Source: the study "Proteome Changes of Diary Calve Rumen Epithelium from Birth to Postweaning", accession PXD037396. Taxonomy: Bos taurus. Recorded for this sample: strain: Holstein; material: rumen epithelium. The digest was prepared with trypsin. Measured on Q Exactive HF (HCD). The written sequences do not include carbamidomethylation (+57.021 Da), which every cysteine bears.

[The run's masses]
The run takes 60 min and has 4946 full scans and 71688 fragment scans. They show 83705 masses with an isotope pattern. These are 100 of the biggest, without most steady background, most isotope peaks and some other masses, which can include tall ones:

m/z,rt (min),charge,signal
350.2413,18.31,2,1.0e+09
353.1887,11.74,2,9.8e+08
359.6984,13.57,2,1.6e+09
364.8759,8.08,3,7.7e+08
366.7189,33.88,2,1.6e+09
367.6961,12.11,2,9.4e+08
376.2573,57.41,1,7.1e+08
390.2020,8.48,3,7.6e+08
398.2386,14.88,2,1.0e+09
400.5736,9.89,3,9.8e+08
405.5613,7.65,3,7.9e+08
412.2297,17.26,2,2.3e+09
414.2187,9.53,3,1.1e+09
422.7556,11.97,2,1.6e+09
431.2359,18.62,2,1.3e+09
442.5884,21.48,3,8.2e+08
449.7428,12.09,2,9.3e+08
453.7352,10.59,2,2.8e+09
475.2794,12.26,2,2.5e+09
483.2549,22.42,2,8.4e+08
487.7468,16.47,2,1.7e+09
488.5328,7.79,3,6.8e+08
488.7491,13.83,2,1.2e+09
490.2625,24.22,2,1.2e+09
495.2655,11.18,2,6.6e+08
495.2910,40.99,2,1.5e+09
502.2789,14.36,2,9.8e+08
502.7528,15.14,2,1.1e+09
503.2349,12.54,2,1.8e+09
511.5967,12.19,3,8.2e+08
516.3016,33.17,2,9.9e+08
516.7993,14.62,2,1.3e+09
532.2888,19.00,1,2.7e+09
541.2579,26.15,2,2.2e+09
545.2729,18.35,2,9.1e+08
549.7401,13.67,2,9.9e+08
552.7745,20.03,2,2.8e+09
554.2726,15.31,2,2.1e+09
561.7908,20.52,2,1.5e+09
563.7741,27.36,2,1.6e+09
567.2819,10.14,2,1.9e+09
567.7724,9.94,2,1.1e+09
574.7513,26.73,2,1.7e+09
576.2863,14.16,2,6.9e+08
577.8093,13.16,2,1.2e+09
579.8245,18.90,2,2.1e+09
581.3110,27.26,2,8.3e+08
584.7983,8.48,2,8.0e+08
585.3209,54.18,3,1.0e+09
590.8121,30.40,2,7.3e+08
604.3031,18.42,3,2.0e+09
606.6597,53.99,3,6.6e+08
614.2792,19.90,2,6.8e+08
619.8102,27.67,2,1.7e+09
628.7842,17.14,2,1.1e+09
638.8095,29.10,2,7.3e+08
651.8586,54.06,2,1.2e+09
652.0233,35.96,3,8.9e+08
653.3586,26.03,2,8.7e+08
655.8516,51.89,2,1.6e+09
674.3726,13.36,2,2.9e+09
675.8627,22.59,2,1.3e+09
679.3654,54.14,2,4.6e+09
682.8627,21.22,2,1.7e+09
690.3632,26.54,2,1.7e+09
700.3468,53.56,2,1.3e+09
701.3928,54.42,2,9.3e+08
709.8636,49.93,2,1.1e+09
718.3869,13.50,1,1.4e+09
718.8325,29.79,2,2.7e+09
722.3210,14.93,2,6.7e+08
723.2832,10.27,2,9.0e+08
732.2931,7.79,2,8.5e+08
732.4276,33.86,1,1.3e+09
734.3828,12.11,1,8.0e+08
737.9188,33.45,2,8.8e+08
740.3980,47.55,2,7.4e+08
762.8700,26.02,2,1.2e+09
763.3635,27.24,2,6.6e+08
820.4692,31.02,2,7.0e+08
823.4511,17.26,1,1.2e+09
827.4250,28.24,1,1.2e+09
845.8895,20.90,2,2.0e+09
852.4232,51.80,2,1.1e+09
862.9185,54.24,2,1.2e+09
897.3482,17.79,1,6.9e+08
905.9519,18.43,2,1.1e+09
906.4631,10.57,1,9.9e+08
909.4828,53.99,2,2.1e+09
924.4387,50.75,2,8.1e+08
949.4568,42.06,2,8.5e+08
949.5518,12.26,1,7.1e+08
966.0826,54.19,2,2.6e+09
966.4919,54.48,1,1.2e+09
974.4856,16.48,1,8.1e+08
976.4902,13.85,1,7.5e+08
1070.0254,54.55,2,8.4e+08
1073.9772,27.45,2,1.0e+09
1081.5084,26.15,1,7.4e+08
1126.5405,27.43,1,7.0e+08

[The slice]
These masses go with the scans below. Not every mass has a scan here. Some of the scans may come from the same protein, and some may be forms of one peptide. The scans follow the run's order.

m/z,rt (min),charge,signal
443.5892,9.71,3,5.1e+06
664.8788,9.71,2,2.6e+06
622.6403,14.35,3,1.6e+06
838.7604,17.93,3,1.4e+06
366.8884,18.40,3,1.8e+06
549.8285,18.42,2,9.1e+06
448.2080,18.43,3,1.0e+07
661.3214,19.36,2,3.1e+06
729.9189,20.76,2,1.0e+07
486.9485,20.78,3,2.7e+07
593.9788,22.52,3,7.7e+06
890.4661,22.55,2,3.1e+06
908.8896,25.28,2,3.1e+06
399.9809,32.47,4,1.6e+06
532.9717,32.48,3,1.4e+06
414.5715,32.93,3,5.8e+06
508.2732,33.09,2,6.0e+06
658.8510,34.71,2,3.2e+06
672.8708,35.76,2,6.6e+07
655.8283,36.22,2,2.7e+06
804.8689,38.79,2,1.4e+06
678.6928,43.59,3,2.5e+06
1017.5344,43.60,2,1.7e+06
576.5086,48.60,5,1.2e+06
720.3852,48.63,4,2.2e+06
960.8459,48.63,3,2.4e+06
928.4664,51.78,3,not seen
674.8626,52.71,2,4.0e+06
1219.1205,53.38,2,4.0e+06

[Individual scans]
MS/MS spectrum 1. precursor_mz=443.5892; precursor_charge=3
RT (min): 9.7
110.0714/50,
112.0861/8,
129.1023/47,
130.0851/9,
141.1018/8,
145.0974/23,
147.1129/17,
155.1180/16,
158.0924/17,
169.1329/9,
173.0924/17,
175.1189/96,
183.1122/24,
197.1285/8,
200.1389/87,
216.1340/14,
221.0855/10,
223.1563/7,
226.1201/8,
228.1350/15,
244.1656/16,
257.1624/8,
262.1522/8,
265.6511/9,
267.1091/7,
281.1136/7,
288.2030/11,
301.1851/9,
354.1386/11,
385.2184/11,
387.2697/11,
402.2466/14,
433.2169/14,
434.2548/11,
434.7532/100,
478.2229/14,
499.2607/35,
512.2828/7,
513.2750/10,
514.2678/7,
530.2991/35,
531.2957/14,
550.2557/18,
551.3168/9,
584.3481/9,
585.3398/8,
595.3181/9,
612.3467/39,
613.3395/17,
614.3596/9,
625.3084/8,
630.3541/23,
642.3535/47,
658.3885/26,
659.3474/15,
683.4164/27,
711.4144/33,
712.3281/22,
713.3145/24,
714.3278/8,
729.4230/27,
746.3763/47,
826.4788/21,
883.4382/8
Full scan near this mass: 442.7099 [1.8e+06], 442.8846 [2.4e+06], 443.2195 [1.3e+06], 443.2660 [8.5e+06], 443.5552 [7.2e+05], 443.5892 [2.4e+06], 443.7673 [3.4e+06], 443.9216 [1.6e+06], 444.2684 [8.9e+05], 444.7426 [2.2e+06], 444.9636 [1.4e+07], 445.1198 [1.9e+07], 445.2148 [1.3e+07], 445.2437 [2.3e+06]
Assigned peaks: [(147.1129, "y1"), (530.2991, "y5"), (265.6511, "y5 2+"), (658.3885, "y6"), (584.3481, "b5"), (129.1023, "y1-H2O"), (130.0851, "y1-NH3"), (512.2828, "y5-H2O"), (513.2750, "y5-NH3"), (226.1201, "b2-NH3")]
Candidate: KNILDSKPTANK
Match confidence: 0.90

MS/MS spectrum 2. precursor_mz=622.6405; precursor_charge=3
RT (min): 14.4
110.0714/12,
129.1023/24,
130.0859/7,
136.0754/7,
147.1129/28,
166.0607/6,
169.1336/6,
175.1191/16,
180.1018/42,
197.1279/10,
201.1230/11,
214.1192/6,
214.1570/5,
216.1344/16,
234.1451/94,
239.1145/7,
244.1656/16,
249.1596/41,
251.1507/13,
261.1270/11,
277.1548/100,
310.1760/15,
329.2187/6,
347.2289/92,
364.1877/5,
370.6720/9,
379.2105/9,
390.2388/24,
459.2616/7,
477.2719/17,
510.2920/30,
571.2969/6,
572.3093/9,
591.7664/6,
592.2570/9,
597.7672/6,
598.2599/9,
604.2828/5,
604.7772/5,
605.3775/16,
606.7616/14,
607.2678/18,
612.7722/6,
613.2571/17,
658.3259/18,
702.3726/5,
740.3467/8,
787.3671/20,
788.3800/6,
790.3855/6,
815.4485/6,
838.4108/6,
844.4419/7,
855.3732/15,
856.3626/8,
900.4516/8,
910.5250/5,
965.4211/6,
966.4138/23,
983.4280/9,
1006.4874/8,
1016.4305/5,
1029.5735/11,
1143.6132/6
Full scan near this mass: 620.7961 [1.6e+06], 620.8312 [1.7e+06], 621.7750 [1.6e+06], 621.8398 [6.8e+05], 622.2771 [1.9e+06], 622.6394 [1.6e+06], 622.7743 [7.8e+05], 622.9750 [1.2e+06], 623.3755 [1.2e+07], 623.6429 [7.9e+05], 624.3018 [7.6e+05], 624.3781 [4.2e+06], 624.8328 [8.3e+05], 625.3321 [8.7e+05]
Assigned peaks: [(175.1191, "y1"), (571.2969, "y5"), (658.3259, "y6"), (787.3671, "y7"), (900.4516, "y8"), (251.1507, "b2"), (379.2105, "b3"), (838.4108, "b8"), (607.2678, "y11-NH3 2+"), (110.0714, "H immonium")]
Candidate: LHQISGSDQLESTAHSR
Match confidence: 0.90

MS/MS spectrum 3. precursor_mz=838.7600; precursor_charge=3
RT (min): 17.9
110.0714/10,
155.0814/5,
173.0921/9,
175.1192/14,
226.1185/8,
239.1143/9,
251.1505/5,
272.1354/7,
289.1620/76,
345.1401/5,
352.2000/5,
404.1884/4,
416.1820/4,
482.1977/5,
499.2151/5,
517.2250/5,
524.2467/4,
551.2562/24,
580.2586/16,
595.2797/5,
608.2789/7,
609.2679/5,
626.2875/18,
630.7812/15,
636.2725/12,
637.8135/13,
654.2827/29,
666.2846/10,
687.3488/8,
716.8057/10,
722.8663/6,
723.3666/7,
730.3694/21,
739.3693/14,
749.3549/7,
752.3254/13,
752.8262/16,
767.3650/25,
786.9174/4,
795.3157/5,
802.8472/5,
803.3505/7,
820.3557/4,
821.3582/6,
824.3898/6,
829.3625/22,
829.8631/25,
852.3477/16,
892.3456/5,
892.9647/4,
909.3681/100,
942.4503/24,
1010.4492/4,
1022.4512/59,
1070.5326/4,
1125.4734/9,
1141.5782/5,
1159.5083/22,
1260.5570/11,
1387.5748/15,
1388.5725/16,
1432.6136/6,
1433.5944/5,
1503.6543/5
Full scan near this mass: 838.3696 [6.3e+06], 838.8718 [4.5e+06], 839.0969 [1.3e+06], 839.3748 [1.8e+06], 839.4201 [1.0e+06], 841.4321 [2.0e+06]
Assigned peaks: [(175.1192, "y1"), (730.3694, "y6"), (942.4503, "y8"), (1070.5326, "y9"), (1141.5782, "y10"), (637.8135, "b13 2+"), (687.3488, "b14 2+"), (722.8663, "b15 2+"), (786.9174, "b16 2+"), (892.9647, "b18 2+"), (110.0714, "H immonium"), (723.3666, "b15 2+ M+1")]
Candidate: RAPELGHGVEGGNVAKPDPEVTER
Match confidence: 0.90

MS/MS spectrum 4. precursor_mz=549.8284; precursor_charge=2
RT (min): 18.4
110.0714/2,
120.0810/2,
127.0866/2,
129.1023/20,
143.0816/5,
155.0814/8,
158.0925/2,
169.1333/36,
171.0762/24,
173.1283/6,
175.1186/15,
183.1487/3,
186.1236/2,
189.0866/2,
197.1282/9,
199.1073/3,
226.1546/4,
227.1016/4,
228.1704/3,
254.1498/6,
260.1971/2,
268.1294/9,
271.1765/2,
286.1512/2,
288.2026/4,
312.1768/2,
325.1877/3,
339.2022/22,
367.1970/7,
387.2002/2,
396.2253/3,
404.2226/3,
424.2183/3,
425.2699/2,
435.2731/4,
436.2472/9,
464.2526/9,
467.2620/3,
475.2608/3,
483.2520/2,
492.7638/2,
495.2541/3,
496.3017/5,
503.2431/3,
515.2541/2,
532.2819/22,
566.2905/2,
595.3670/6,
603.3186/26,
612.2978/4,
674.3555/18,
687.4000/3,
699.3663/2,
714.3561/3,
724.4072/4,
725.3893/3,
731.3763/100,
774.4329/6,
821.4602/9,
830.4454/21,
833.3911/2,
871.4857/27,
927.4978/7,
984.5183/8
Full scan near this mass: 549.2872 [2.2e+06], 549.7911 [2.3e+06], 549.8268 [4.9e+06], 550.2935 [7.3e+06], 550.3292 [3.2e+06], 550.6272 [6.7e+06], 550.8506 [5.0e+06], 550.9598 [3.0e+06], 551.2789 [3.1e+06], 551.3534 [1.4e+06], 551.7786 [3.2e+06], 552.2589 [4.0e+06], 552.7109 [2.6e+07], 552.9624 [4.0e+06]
Assigned peaks: [(260.1971, "y2"), (687.4000, "y6"), (774.4329, "y7"), (871.4857, "y8"), (436.2472, "y8 2+"), (228.1704, "b2"), (129.1023, "y1-H2O")]
Candidate: KVPSGLQELK
Match confidence: 0.90

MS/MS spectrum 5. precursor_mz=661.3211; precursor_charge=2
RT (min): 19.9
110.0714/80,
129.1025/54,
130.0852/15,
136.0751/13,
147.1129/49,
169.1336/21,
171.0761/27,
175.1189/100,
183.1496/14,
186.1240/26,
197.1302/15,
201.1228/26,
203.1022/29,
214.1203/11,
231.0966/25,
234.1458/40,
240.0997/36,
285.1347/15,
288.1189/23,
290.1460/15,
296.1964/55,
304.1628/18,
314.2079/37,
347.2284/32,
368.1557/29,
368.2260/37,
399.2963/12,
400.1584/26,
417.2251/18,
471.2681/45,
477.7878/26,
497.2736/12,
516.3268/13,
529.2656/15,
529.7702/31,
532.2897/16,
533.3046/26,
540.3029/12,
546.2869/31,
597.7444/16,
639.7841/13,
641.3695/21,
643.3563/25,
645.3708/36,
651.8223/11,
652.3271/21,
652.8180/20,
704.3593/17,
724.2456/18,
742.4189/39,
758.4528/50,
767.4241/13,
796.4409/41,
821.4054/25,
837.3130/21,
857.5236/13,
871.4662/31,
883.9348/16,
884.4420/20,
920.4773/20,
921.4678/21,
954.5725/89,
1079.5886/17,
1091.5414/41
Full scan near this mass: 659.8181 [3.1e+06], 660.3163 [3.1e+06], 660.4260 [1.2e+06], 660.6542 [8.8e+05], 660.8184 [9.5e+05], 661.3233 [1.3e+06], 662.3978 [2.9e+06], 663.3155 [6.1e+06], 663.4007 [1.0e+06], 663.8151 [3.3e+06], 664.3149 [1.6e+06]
Assigned peaks: [(175.1189, "y1"), (471.2681, "y4"), (641.3695, "y6"), (742.4189, "y7"), (871.4662, "y8"), (1091.5414, "y10"), (546.2869, "y10 2+"), (231.0966, "b2"), (288.1189, "b3"), (203.1022, "a2"), (652.3271, "prec-H2O 2+"), (652.8180, "prec-NH3 2+"), (136.0751, "Y immonium")]
Candidate: TEGYETGLPAQR
Match confidence: 0.99

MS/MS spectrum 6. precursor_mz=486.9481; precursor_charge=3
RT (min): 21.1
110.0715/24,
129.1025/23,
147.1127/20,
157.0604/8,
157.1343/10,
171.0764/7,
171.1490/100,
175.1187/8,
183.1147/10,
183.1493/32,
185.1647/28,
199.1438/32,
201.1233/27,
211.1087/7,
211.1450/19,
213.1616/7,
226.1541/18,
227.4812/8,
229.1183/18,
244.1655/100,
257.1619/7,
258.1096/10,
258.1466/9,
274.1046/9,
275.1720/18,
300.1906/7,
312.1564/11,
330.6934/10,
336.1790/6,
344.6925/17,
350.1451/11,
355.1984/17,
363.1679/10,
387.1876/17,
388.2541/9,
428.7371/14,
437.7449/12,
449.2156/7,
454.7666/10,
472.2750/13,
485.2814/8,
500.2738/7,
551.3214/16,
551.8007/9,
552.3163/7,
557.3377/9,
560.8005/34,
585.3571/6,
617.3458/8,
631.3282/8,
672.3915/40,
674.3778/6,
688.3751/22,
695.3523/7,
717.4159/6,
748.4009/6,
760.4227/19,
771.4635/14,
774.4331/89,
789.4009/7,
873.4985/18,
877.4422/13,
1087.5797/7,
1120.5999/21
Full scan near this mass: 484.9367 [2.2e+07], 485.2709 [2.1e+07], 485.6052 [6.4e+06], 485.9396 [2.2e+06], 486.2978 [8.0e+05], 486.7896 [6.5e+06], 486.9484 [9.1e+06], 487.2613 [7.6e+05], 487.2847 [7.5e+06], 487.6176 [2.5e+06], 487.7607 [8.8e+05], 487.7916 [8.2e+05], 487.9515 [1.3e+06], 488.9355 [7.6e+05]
Assigned peaks: [(147.1127, "y1"), (244.1655, "y2"), (472.2750, "y4"), (585.3571, "y5"), (672.3915, "y6"), (771.4635, "y7"), (454.7666, "y8 2+"), (1120.5999, "y10"), (560.8005, "y10 2+"), (617.3458, "y11 2+"), (226.1541, "b2"), (551.3214, "b5"), (688.3751, "b6"), (344.6925, "b6 2+"), (437.7449, "b8 2+"), (129.1025, "y1-H2O"), (355.1984, "y3-H2O"), (551.8007, "y10-H2O 2+"), (336.1790, "b6-NH3 2+"), (428.7371, "b8-H2O 2+"), (485.2814, "b9-H2O 2+"), (300.1906, "internal-VSI"), (350.1451, "internal-PDH"), (449.2156, "internal-PDHV"), (110.0715, "H immonium")]
Candidate: KPLPDHVSIVEPK
Match confidence: 0.99

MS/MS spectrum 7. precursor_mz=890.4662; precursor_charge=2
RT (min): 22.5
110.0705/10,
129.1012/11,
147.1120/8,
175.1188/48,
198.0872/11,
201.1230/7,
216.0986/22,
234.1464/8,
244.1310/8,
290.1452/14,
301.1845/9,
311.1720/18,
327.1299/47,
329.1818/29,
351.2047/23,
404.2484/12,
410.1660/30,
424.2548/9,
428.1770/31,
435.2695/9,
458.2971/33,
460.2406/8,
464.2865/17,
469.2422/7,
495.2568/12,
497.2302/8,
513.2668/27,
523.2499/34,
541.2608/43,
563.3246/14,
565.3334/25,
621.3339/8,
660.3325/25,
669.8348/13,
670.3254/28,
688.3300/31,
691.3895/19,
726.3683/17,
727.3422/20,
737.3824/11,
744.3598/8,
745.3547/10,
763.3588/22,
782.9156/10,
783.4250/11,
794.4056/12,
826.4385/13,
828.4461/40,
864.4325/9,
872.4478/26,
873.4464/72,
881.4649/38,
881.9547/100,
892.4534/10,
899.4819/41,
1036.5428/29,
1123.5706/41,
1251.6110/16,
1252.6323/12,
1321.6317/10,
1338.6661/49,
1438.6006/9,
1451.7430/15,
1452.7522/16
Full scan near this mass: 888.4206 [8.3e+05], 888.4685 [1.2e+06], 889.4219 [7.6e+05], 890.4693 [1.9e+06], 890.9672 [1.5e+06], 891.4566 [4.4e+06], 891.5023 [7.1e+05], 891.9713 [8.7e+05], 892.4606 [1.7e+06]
Assigned peaks: [(175.1188, "y1"), (435.2695, "y3"), (563.3246, "y4"), (691.3895, "y5"), (828.4461, "y6"), (899.4819, "y7"), (1036.5428, "y8"), (1123.5706, "y9"), (1338.6661, "y11"), (669.8348, "y11 2+"), (1451.7430, "y12"), (726.3683, "y12 2+"), (782.9156, "y13 2+"), (826.4385, "y14 2+"), (216.0986, "b2"), (329.1818, "b3"), (1321.6317, "y11-NH3"), (198.0872, "b2-H2O"), (311.1720, "b3-H2O"), (424.2548, "b4-H2O"), (864.4325, "b8-NH3"), (794.4056, "b14-H2O 2+"), (301.1845, "a3"), (881.9547, "prec-NH3 2+"), (201.1230, "internal-SL"), (110.0705, "H immonium"), (1452.7522, "y12 M+1")]
Candidate: QSLLSQSHAHQQFLR
Match confidence: 0.99

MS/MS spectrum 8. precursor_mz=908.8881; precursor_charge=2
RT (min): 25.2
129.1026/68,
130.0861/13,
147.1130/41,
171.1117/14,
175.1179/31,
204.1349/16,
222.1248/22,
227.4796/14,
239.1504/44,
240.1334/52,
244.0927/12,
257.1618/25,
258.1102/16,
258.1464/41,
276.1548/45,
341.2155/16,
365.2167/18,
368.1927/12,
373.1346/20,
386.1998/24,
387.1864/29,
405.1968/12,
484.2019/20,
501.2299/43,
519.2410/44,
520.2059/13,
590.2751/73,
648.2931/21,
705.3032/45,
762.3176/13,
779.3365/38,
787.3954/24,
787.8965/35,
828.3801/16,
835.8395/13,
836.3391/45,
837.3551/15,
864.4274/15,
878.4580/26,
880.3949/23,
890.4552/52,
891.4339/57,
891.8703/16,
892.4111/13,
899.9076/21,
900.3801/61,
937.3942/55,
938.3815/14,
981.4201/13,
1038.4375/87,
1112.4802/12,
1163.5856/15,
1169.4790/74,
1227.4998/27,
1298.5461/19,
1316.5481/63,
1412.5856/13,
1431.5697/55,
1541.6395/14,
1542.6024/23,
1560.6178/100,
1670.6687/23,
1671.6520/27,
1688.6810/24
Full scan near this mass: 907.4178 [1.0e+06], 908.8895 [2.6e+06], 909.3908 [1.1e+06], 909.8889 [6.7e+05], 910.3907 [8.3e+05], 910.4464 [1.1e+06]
Assigned peaks: [(147.1130, "y1"), (276.1548, "y2"), (405.1968, "y3"), (519.2410, "y4"), (590.2751, "y5"), (705.3032, "y6"), (836.3391, "y7"), (937.3942, "y8"), (1038.4375, "y9"), (1169.4790, "y10"), (1316.5481, "y11"), (1431.5697, "y12"), (1560.6178, "y13"), (1688.6810, "y14"), (257.1618, "b2"), (386.1998, "b3"), (501.2299, "b4"), (648.2931, "b5"), (779.3365, "b6"), (880.3949, "b7"), (981.4201, "b8"), (1112.4802, "b9"), (1227.4998, "b10"), (1298.5461, "b11"), (1412.5856, "b12"), (1541.6395, "b13"), (1670.6687, "b14"), (835.8395, "b14 2+"), (129.1026, "y1-H2O"), (130.0861, "y1-NH3"), (258.1464, "y2-H2O"), (387.1864, "y3-H2O"), (1542.6024, "y13-H2O"), (1671.6520, "y14-NH3"), (239.1504, "b2-H2O"), (240.1334, "b2-NH3"), (368.1927, "b3-H2O"), (484.2019, "b4-NH3"), (762.3176, "b6-NH3"), (900.3801, "prec-NH3 2+"), (244.0927, "internal-NE"), (258.1102, "internal-QE"), (373.1346, "internal-QED"), (520.2059, "internal-QEDF")]
Candidate: KQEDFMTTMDANEEK
Match confidence: 0.99

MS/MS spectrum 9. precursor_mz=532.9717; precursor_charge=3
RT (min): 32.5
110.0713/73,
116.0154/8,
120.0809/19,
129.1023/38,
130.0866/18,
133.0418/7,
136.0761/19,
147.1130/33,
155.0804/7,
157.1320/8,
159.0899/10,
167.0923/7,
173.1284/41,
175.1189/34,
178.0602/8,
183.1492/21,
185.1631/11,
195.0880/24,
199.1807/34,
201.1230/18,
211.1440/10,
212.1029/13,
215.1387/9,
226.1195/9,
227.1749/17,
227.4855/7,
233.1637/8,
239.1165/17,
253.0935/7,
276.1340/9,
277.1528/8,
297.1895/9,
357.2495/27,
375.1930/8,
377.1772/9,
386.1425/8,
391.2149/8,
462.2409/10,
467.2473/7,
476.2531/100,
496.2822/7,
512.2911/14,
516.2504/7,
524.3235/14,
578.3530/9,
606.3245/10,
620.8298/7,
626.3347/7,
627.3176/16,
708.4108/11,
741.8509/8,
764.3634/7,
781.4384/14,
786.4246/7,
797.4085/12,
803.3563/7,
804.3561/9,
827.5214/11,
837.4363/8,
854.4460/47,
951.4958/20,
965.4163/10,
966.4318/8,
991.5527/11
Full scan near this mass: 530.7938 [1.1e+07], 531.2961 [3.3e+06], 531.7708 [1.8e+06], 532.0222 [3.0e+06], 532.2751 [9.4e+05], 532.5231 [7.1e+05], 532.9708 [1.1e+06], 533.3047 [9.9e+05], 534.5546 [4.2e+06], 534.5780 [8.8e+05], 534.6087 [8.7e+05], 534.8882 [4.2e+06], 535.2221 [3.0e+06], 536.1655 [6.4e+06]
Assigned peaks: [(147.1130, "y1"), (357.2495, "y3"), (781.4384, "y6"), (391.2149, "y6 2+"), (991.5527, "y8"), (496.2822, "y8 2+"), (227.1749, "b2"), (606.3245, "b6"), (620.8298, "b11 2+"), (129.1023, "y1-H2O"), (130.0866, "y1-NH3"), (199.1807, "a2"), (110.0713, "H immonium"), (159.0899, "W immonium")]
Candidate: LLGHGQPLHWTPLK
Match confidence: 0.90

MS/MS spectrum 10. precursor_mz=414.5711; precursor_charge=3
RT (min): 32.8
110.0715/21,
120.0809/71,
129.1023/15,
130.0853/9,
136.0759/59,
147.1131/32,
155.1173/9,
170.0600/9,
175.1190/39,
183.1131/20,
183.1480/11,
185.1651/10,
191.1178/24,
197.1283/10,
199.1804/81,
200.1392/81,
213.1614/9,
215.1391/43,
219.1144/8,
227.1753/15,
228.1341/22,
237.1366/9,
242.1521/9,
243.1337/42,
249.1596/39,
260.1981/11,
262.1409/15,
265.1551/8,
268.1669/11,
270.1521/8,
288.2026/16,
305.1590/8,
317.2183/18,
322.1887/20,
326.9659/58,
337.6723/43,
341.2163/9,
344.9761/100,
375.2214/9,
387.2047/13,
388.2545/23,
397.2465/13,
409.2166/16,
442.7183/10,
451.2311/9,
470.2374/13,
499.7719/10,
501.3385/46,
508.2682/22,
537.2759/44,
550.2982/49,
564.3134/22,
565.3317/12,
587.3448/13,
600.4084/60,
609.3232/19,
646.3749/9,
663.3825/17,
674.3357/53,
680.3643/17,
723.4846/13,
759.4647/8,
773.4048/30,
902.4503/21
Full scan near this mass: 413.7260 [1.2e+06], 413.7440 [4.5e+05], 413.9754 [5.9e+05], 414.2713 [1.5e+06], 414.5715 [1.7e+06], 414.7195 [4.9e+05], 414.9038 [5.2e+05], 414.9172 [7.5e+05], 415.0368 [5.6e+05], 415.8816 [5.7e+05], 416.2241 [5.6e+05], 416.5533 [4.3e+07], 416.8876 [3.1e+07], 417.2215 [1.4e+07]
Assigned peaks: [(175.1190, "y1"), (409.2166, "y3"), (537.2759, "y4"), (674.3357, "y5"), (337.6723, "y5 2+"), (773.4048, "y6"), (387.2047, "y6 2+"), (902.4503, "y7"), (508.2682, "y8 2+"), (227.1753, "b2"), (442.7183, "y7-H2O 2+"), (199.1804, "a2"), (110.0715, "H immonium"), (120.0809, "F immonium")]
Candidate: LILEVHQFSR
Match confidence: 0.98
Looks chimeric with: NLVLAGIK, 2+, precursor 414.27. Ions: y1 147.1131, b2 228.1341, y2 260.1981, y3 317.2183, y4 388.2545, y5 501.3385, y6 600.4084

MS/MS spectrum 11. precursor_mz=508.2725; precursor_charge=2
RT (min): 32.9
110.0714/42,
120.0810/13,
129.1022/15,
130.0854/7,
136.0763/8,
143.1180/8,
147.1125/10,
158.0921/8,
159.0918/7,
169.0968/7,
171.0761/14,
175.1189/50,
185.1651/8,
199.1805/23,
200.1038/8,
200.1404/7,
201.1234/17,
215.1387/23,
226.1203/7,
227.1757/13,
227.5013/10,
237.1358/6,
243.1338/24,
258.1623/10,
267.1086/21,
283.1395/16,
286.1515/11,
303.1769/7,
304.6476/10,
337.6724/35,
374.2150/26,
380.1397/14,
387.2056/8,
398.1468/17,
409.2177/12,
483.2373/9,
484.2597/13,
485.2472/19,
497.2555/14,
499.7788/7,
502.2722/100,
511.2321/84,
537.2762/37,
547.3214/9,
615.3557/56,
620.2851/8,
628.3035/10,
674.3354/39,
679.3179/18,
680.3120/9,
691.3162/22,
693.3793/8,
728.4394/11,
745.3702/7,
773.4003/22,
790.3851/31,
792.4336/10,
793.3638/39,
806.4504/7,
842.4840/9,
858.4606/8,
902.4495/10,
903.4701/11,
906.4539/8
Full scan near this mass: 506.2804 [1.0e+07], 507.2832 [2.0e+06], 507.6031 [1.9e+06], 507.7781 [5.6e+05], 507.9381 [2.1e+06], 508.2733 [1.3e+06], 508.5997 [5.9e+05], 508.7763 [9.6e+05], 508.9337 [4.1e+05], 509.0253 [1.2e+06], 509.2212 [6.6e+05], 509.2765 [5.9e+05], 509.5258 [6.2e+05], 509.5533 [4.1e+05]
Against scan 10, this peptide measures about 226.16 Da lighter. Recurring here: scan 10's y1, y3, y4, y5, y5 2+, y6, y6 2+ and y7.
Assigned peaks: [(175.1189, "y1"), (409.2177, "y3"), (537.2762, "y4"), (674.3354, "y5"), (337.6724, "y5 2+"), (773.4003, "y6"), (387.2056, "y6 2+"), (902.4495, "y7"), (243.1338, "b2"), (158.0921, "y1-NH3"), (215.1387, "a2"), (110.0714, "H immonium"), (120.0810, "F immonium")]
Candidate: LEVHQFSR
Match confidence: 0.99

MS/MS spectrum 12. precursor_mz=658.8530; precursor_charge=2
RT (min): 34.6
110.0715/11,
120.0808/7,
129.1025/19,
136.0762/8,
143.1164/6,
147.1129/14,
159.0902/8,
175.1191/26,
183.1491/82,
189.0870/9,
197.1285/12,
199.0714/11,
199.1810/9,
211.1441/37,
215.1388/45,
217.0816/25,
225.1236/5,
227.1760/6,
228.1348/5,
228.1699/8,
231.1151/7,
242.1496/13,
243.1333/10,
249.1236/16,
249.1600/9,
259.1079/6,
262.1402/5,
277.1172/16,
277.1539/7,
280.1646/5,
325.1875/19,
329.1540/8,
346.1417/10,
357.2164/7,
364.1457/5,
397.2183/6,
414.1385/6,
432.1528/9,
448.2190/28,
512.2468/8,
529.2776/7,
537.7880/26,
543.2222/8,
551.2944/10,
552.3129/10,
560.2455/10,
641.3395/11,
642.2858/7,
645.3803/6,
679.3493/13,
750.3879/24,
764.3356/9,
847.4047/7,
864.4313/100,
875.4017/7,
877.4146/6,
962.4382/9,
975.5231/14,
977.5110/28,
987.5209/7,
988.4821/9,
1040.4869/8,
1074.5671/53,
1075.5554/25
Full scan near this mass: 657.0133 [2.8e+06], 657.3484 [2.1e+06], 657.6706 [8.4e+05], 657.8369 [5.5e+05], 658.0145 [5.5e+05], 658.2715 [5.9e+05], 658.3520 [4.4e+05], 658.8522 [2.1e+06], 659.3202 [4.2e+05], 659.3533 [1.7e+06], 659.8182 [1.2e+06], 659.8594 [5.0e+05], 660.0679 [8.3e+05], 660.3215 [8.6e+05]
Assigned peaks: [(175.1191, "y1"), (551.2944, "y4"), (679.3493, "y5"), (750.3879, "y6"), (864.4313, "y7"), (977.5110, "y8"), (1074.5671, "y9"), (537.7880, "y9 2+"), (243.1333, "b2"), (847.4047, "y7-NH3"), (529.2776, "y9-NH3 2+"), (225.1236, "b2-H2O"), (215.1388, "a2"), (325.1875, "internal-PIN"), (136.0762, "Y immonium")]
Candidate: ELPINAQNYVR
Match confidence: 0.99

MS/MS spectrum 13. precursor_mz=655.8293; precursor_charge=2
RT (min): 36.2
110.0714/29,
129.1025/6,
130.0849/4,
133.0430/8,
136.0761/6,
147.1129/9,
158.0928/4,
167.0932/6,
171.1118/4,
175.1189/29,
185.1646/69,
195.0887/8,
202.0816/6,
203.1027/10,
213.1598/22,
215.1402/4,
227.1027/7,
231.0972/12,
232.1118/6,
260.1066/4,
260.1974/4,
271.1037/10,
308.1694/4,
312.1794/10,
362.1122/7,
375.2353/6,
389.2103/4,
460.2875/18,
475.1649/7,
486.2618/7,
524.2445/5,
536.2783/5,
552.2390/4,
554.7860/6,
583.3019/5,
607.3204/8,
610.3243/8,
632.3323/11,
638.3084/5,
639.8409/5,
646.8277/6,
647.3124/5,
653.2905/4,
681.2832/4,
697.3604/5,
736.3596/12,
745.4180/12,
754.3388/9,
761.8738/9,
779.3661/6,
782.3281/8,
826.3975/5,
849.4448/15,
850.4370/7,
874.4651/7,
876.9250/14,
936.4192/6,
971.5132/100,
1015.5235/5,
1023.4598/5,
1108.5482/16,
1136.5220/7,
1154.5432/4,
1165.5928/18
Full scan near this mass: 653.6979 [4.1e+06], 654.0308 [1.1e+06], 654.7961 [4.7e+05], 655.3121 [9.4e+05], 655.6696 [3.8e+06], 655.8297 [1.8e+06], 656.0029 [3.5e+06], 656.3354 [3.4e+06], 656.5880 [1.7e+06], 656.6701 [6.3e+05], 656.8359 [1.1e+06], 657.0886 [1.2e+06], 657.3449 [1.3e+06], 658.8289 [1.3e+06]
Assigned peaks: none
Candidate: not identified

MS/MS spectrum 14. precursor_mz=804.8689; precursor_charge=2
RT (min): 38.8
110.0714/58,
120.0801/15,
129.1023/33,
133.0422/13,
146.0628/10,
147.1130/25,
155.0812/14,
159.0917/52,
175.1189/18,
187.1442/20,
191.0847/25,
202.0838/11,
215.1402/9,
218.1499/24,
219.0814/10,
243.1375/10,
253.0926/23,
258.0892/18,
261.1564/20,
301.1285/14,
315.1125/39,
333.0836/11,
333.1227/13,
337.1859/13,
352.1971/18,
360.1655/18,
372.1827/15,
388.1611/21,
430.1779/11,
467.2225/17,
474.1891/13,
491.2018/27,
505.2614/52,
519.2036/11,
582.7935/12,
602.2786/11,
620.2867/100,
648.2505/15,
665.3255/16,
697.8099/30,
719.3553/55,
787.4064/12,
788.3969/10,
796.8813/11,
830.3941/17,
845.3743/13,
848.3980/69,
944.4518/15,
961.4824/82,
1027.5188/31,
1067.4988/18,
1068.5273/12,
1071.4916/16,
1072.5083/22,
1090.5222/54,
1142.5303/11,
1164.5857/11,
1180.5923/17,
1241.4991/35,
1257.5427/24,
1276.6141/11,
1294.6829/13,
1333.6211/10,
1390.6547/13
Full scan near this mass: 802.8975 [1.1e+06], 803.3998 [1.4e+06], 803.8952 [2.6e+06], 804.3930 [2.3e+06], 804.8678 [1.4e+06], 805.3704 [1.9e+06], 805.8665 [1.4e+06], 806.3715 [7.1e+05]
Assigned peaks: [(147.1130, "y1"), (261.1564, "y2"), (665.3255, "y5"), (1071.4916, "y8"), (1142.5303, "y9"), (1257.5427, "y10"), (697.8099, "y11 2+"), (215.1402, "b2"), (352.1971, "b3"), (467.2225, "b4"), (845.3743, "b7"), (129.1023, "y1-H2O"), (372.1827, "y3-NH3"), (620.2867, "y10-H2O 2+"), (187.1442, "a2"), (110.0714, "H immonium"), (120.0801, "F immonium"), (133.0422, "C(cam) immonium")]
Candidate: TLHDAFCVFEQNK
Match confidence: 0.90

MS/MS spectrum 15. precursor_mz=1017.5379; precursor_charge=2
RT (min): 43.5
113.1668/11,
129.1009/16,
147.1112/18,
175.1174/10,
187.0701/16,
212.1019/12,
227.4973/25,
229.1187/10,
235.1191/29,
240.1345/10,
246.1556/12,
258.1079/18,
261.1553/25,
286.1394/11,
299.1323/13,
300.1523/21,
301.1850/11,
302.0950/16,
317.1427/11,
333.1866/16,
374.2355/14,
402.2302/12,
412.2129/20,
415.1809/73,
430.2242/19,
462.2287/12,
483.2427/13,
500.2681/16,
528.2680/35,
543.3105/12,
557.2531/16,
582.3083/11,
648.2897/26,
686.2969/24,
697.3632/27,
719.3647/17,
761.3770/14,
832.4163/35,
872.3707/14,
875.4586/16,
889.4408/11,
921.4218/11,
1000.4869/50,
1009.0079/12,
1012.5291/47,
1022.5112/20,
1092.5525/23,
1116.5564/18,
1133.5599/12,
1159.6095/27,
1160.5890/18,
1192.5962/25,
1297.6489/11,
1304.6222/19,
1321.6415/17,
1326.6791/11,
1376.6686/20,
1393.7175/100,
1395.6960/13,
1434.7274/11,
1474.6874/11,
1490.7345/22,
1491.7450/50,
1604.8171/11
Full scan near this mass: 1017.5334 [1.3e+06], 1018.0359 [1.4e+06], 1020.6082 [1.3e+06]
Assigned peaks: [(147.1112, "y1"), (261.1553, "y2"), (374.2355, "y3"), (1012.5291, "y9"), (1159.6095, "y10"), (1393.7175, "y12"), (697.3632, "y12 2+"), (229.1187, "b2"), (286.1394, "b3"), (415.1809, "b4"), (528.2680, "b5"), (875.4586, "b8"), (1022.5112, "b9"), (129.1009, "y1-H2O"), (500.2681, "a5"), (1009.0079, "prec-NH3 2+"), (300.1523, "internal-GEI"), (302.0950, "internal-DGE")]
Candidate: LDGEIIPHFPANQEVLNK
Match confidence: 0.99

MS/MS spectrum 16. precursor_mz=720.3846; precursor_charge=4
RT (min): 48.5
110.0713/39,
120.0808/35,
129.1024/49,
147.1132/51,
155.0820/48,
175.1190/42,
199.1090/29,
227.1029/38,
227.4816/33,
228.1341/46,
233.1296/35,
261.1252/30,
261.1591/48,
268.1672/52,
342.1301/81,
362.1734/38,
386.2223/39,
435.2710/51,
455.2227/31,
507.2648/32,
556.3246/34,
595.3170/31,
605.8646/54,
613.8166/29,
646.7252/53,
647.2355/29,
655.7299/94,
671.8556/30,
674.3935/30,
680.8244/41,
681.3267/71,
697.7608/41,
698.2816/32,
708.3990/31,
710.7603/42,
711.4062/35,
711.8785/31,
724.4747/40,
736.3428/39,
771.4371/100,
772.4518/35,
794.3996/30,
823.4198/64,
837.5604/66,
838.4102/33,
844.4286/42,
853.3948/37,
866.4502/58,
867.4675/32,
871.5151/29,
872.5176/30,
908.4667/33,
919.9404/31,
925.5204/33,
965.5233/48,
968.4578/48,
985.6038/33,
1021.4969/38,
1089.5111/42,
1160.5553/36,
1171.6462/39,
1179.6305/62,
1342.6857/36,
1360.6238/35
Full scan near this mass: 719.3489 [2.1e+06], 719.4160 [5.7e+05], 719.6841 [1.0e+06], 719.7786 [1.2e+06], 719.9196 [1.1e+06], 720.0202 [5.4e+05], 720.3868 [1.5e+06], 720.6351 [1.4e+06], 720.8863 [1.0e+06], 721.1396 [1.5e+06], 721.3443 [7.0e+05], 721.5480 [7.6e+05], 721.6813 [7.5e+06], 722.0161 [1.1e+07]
Assigned peaks: [(147.1132, "y1"), (507.2648, "y4"), (844.4286, "y7"), (1089.5111, "y10"), (1160.5553, "y11"), (1360.6238, "y13"), (680.8244, "y13 2+"), (794.3996, "y15 2+"), (1021.4969, "y19 2+"), (681.3267, "y19 3+"), (129.1024, "b2 2+"), (724.4747, "b7"), (837.5604, "b8"), (736.3428, "y14-NH3 2+"), (342.1301, "internal-PED"), (110.0713, "H immonium")]
Candidate: KKPALVSIPEDIVQAEAGGMHTVCLSK
Match confidence: 0.90

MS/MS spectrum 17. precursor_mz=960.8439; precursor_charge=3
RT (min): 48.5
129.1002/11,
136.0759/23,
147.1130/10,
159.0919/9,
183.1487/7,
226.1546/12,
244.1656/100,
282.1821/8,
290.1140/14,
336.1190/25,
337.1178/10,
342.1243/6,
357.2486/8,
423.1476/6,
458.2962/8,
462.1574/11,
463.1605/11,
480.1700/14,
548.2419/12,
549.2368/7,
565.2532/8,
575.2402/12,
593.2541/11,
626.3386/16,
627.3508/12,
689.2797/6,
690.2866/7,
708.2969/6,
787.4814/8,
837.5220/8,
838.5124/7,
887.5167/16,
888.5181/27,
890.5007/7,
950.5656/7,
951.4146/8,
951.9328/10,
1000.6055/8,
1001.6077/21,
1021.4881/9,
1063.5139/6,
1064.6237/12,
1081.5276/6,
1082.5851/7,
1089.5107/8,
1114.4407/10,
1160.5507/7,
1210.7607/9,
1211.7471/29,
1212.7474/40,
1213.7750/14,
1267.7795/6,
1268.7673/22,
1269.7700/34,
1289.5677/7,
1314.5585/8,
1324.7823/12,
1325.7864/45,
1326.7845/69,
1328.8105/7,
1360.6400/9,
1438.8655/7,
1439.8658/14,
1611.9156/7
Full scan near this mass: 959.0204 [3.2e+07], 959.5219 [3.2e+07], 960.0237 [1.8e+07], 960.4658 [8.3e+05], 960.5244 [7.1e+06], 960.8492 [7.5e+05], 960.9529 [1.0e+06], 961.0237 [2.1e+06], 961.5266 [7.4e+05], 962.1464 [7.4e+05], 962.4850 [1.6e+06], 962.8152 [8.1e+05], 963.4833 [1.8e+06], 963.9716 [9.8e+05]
Assigned peaks: [(147.1130, "y1"), (1089.5107, "y10"), (1160.5507, "y11"), (1360.6400, "y13"), (1021.4881, "y19 2+"), (129.1002, "b2 2+")]
Candidate: KKPALVSIPEDIVQAEAGGMHTVCLSK via the M+2 peak
Match confidence: 0.60

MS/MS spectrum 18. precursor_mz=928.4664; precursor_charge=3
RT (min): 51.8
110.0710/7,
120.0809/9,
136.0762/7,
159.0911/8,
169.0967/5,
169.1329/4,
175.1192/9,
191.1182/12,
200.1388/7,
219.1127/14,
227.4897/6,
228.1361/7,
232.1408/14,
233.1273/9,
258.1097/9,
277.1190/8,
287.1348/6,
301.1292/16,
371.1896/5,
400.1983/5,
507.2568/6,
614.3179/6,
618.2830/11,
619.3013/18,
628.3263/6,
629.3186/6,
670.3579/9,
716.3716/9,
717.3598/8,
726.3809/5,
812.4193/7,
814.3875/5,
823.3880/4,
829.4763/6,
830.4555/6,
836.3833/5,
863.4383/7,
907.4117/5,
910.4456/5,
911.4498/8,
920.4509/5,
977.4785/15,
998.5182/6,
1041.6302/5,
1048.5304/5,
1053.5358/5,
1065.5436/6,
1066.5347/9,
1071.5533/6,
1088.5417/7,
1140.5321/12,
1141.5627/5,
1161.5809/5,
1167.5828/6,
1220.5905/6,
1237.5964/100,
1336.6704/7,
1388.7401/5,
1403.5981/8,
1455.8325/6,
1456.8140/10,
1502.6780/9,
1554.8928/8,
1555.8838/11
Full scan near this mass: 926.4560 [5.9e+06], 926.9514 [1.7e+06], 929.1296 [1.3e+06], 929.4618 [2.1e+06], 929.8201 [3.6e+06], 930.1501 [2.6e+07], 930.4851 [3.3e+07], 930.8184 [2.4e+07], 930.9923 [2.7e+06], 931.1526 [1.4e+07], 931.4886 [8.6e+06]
Assigned peaks: [(175.1192, "y1"), (232.1408, "y2"), (716.3716, "y6"), (863.4383, "y7"), (977.4785, "y8"), (1237.5964, "y10"), (619.3013, "y10 2+"), (1336.6704, "y11"), (998.5182, "b11"), (1161.5809, "b12"), (258.1097, "b3-H2O"), (371.1896, "b4-H2O"), (812.4193, "b9-H2O"), (169.0967, "internal-PA"), (200.1388, "internal-QV-CO"), (228.1361, "internal-QV"), (287.1348, "internal-TGQ"), (120.0809, "F immonium"), (136.0762, "Y immonium")]
Candidate: TSSISGPLSPAYTGQVPYNFNQLEGR
Match confidence: 0.90

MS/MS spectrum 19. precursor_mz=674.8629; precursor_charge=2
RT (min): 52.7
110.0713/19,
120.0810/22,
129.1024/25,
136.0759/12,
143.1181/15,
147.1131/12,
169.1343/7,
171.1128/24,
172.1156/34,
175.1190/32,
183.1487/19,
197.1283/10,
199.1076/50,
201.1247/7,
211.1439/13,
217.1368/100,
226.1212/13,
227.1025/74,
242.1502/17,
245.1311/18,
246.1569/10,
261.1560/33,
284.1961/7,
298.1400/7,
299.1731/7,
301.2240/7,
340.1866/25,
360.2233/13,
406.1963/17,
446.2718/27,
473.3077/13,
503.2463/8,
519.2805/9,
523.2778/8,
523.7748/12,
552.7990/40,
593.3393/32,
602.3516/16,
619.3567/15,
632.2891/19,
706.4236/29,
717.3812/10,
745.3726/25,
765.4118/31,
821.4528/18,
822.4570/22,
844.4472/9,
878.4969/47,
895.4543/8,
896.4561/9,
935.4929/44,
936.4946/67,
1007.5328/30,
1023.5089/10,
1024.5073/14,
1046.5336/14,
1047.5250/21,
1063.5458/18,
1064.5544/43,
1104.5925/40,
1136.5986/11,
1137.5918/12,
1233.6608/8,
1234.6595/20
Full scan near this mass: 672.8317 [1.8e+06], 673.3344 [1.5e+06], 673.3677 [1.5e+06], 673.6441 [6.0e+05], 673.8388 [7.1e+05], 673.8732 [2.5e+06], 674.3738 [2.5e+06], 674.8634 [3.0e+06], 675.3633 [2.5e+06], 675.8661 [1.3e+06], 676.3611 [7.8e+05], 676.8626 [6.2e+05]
Assigned peaks: [(147.1131, "y1"), (261.1560, "y2"), (360.2233, "y3"), (473.3077, "y4"), (602.3516, "y5"), (765.4118, "y6"), (878.4969, "y7"), (1007.5328, "y8"), (1104.5925, "y9"), (552.7990, "y9 2+"), (245.1311, "b2"), (129.1024, "y1-H2O"), (217.1368, "a2"), (340.1866, "internal-LPE"), (406.1963, "internal-ELY"), (503.2463, "internal-PELY"), (519.2805, "internal-LYEL"), (632.2891, "internal-PELYE"), (745.3726, "internal-PELYEL"), (136.0759, "Y immonium")]
Candidate: MLPELYELVNK
Match confidence: 0.99

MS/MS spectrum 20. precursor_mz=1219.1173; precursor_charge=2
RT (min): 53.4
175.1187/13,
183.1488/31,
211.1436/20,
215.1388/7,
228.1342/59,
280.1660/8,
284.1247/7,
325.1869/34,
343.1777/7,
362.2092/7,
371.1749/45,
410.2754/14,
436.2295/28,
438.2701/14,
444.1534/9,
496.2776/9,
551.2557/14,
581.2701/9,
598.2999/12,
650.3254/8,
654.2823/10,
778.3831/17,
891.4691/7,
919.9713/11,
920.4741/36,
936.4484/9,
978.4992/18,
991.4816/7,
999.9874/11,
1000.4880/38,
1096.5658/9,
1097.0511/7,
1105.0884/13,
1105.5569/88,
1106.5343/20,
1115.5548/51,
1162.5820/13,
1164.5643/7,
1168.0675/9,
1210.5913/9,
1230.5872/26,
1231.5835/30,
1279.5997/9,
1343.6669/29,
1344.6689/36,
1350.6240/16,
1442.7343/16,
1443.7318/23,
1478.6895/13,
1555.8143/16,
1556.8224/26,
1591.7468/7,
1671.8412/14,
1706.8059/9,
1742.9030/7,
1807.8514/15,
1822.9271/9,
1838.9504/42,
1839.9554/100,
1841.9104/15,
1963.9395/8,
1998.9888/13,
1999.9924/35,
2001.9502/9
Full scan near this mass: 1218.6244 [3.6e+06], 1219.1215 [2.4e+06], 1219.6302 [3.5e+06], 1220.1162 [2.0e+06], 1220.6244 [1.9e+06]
Assigned peaks: none
Candidate: no reliable match
Seems to contain ions of: INPICPADLVIDHSIQVDFNR, 2+, precursor 1218.62. Ions: y1 175.1187, b2 228.1342, b3 325.1869, y3 436.2295, b4 438.2701, y4 551.2557, b5 598.2999, y5 650.3254, y6 778.3831, y7 891.4691, y8 978.4992, y9 1115.5548, y10 1230.5872, y11 1343.6669, y12 1442.7343, y13 1555.8143, y16 1838.9504

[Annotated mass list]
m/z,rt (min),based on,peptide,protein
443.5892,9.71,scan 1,KNILDSKPTANK,CORO1C
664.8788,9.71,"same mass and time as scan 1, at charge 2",KNILDSKPTANK,CORO1C
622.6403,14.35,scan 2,LHQISGSDQLESTAHSR,SPAG9
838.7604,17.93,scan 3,RAPELGHGVEGGNVAKPDPEVTER,HPX
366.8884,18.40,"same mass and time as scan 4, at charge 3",KVPSGLQELK,ASPN
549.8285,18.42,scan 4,KVPSGLQELK,ASPN
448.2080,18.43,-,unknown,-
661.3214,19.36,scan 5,TEGYETGLPAQR,ZNF259
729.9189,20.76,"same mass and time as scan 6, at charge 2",KPLPDHVSIVEPK,RPS3
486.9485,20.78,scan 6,KPLPDHVSIVEPK,RPS3
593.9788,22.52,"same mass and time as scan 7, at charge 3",QSLLSQSHAHQQFLR,SPTBN1
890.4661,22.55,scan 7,QSLLSQSHAHQQFLR,SPTBN1
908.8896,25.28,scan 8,KQEDFMTTMDANEEK,SPTBN1
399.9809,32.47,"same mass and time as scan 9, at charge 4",LLGHGQPLHWTPLK,FUCA2
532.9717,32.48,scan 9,LLGHGQPLHWTPLK,FUCA2
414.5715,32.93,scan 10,LILEVHQFSR,SPTBN1
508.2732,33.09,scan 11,LEVHQFSR,SPTBN1
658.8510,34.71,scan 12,ELPINAQNYVR,ADSS2
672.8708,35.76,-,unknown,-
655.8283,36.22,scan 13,unknown,-
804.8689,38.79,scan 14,TLHDAFCVFEQNK,AOC3 (or a close relative)
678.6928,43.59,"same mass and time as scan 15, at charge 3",LDGEIIPHFPANQEVLNK,ADSS2
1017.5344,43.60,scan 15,LDGEIIPHFPANQEVLNK,ADSS2
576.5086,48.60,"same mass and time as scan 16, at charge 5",KKPALVSIPEDIVQAEAGGMHTVCLSK,RCC1
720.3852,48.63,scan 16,KKPALVSIPEDIVQAEAGGMHTVCLSK,RCC1
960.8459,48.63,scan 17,KKPALVSIPEDIVQAEAGGMHTVCLSK via the M+2 peak (uncertain),"RCC1, if the peptide is right"
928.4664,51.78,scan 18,TSSISGPLSPAYTGQVPYNFNQLEGR,SPTBN1
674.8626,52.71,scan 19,MLPELYELVNK,FUCA2
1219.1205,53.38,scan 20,unknown,-

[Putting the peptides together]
- Scans 7, 8, 10, 11 and 18: 5 peptides of Spectrin beta chain (SPTBN1, A0ABI0NN78). These scans cover residues 6-31, 1149-1163, 1197-1211 and 2001-2010 of its 2350 residues.
- Scans 9 and 19: 2 peptides of Alpha-L-fucosidase (FUCA2, F1N5H2). These scans cover residues 207-217 and 422-435 of its 465 residues.
- Scans 12 and 15: 2 peptides of Adenylosuccinate synthetase isozyme 2 (ADSS2, A7MBG0). These scans cover residues 380-397 and 420-430 of its 456 residues.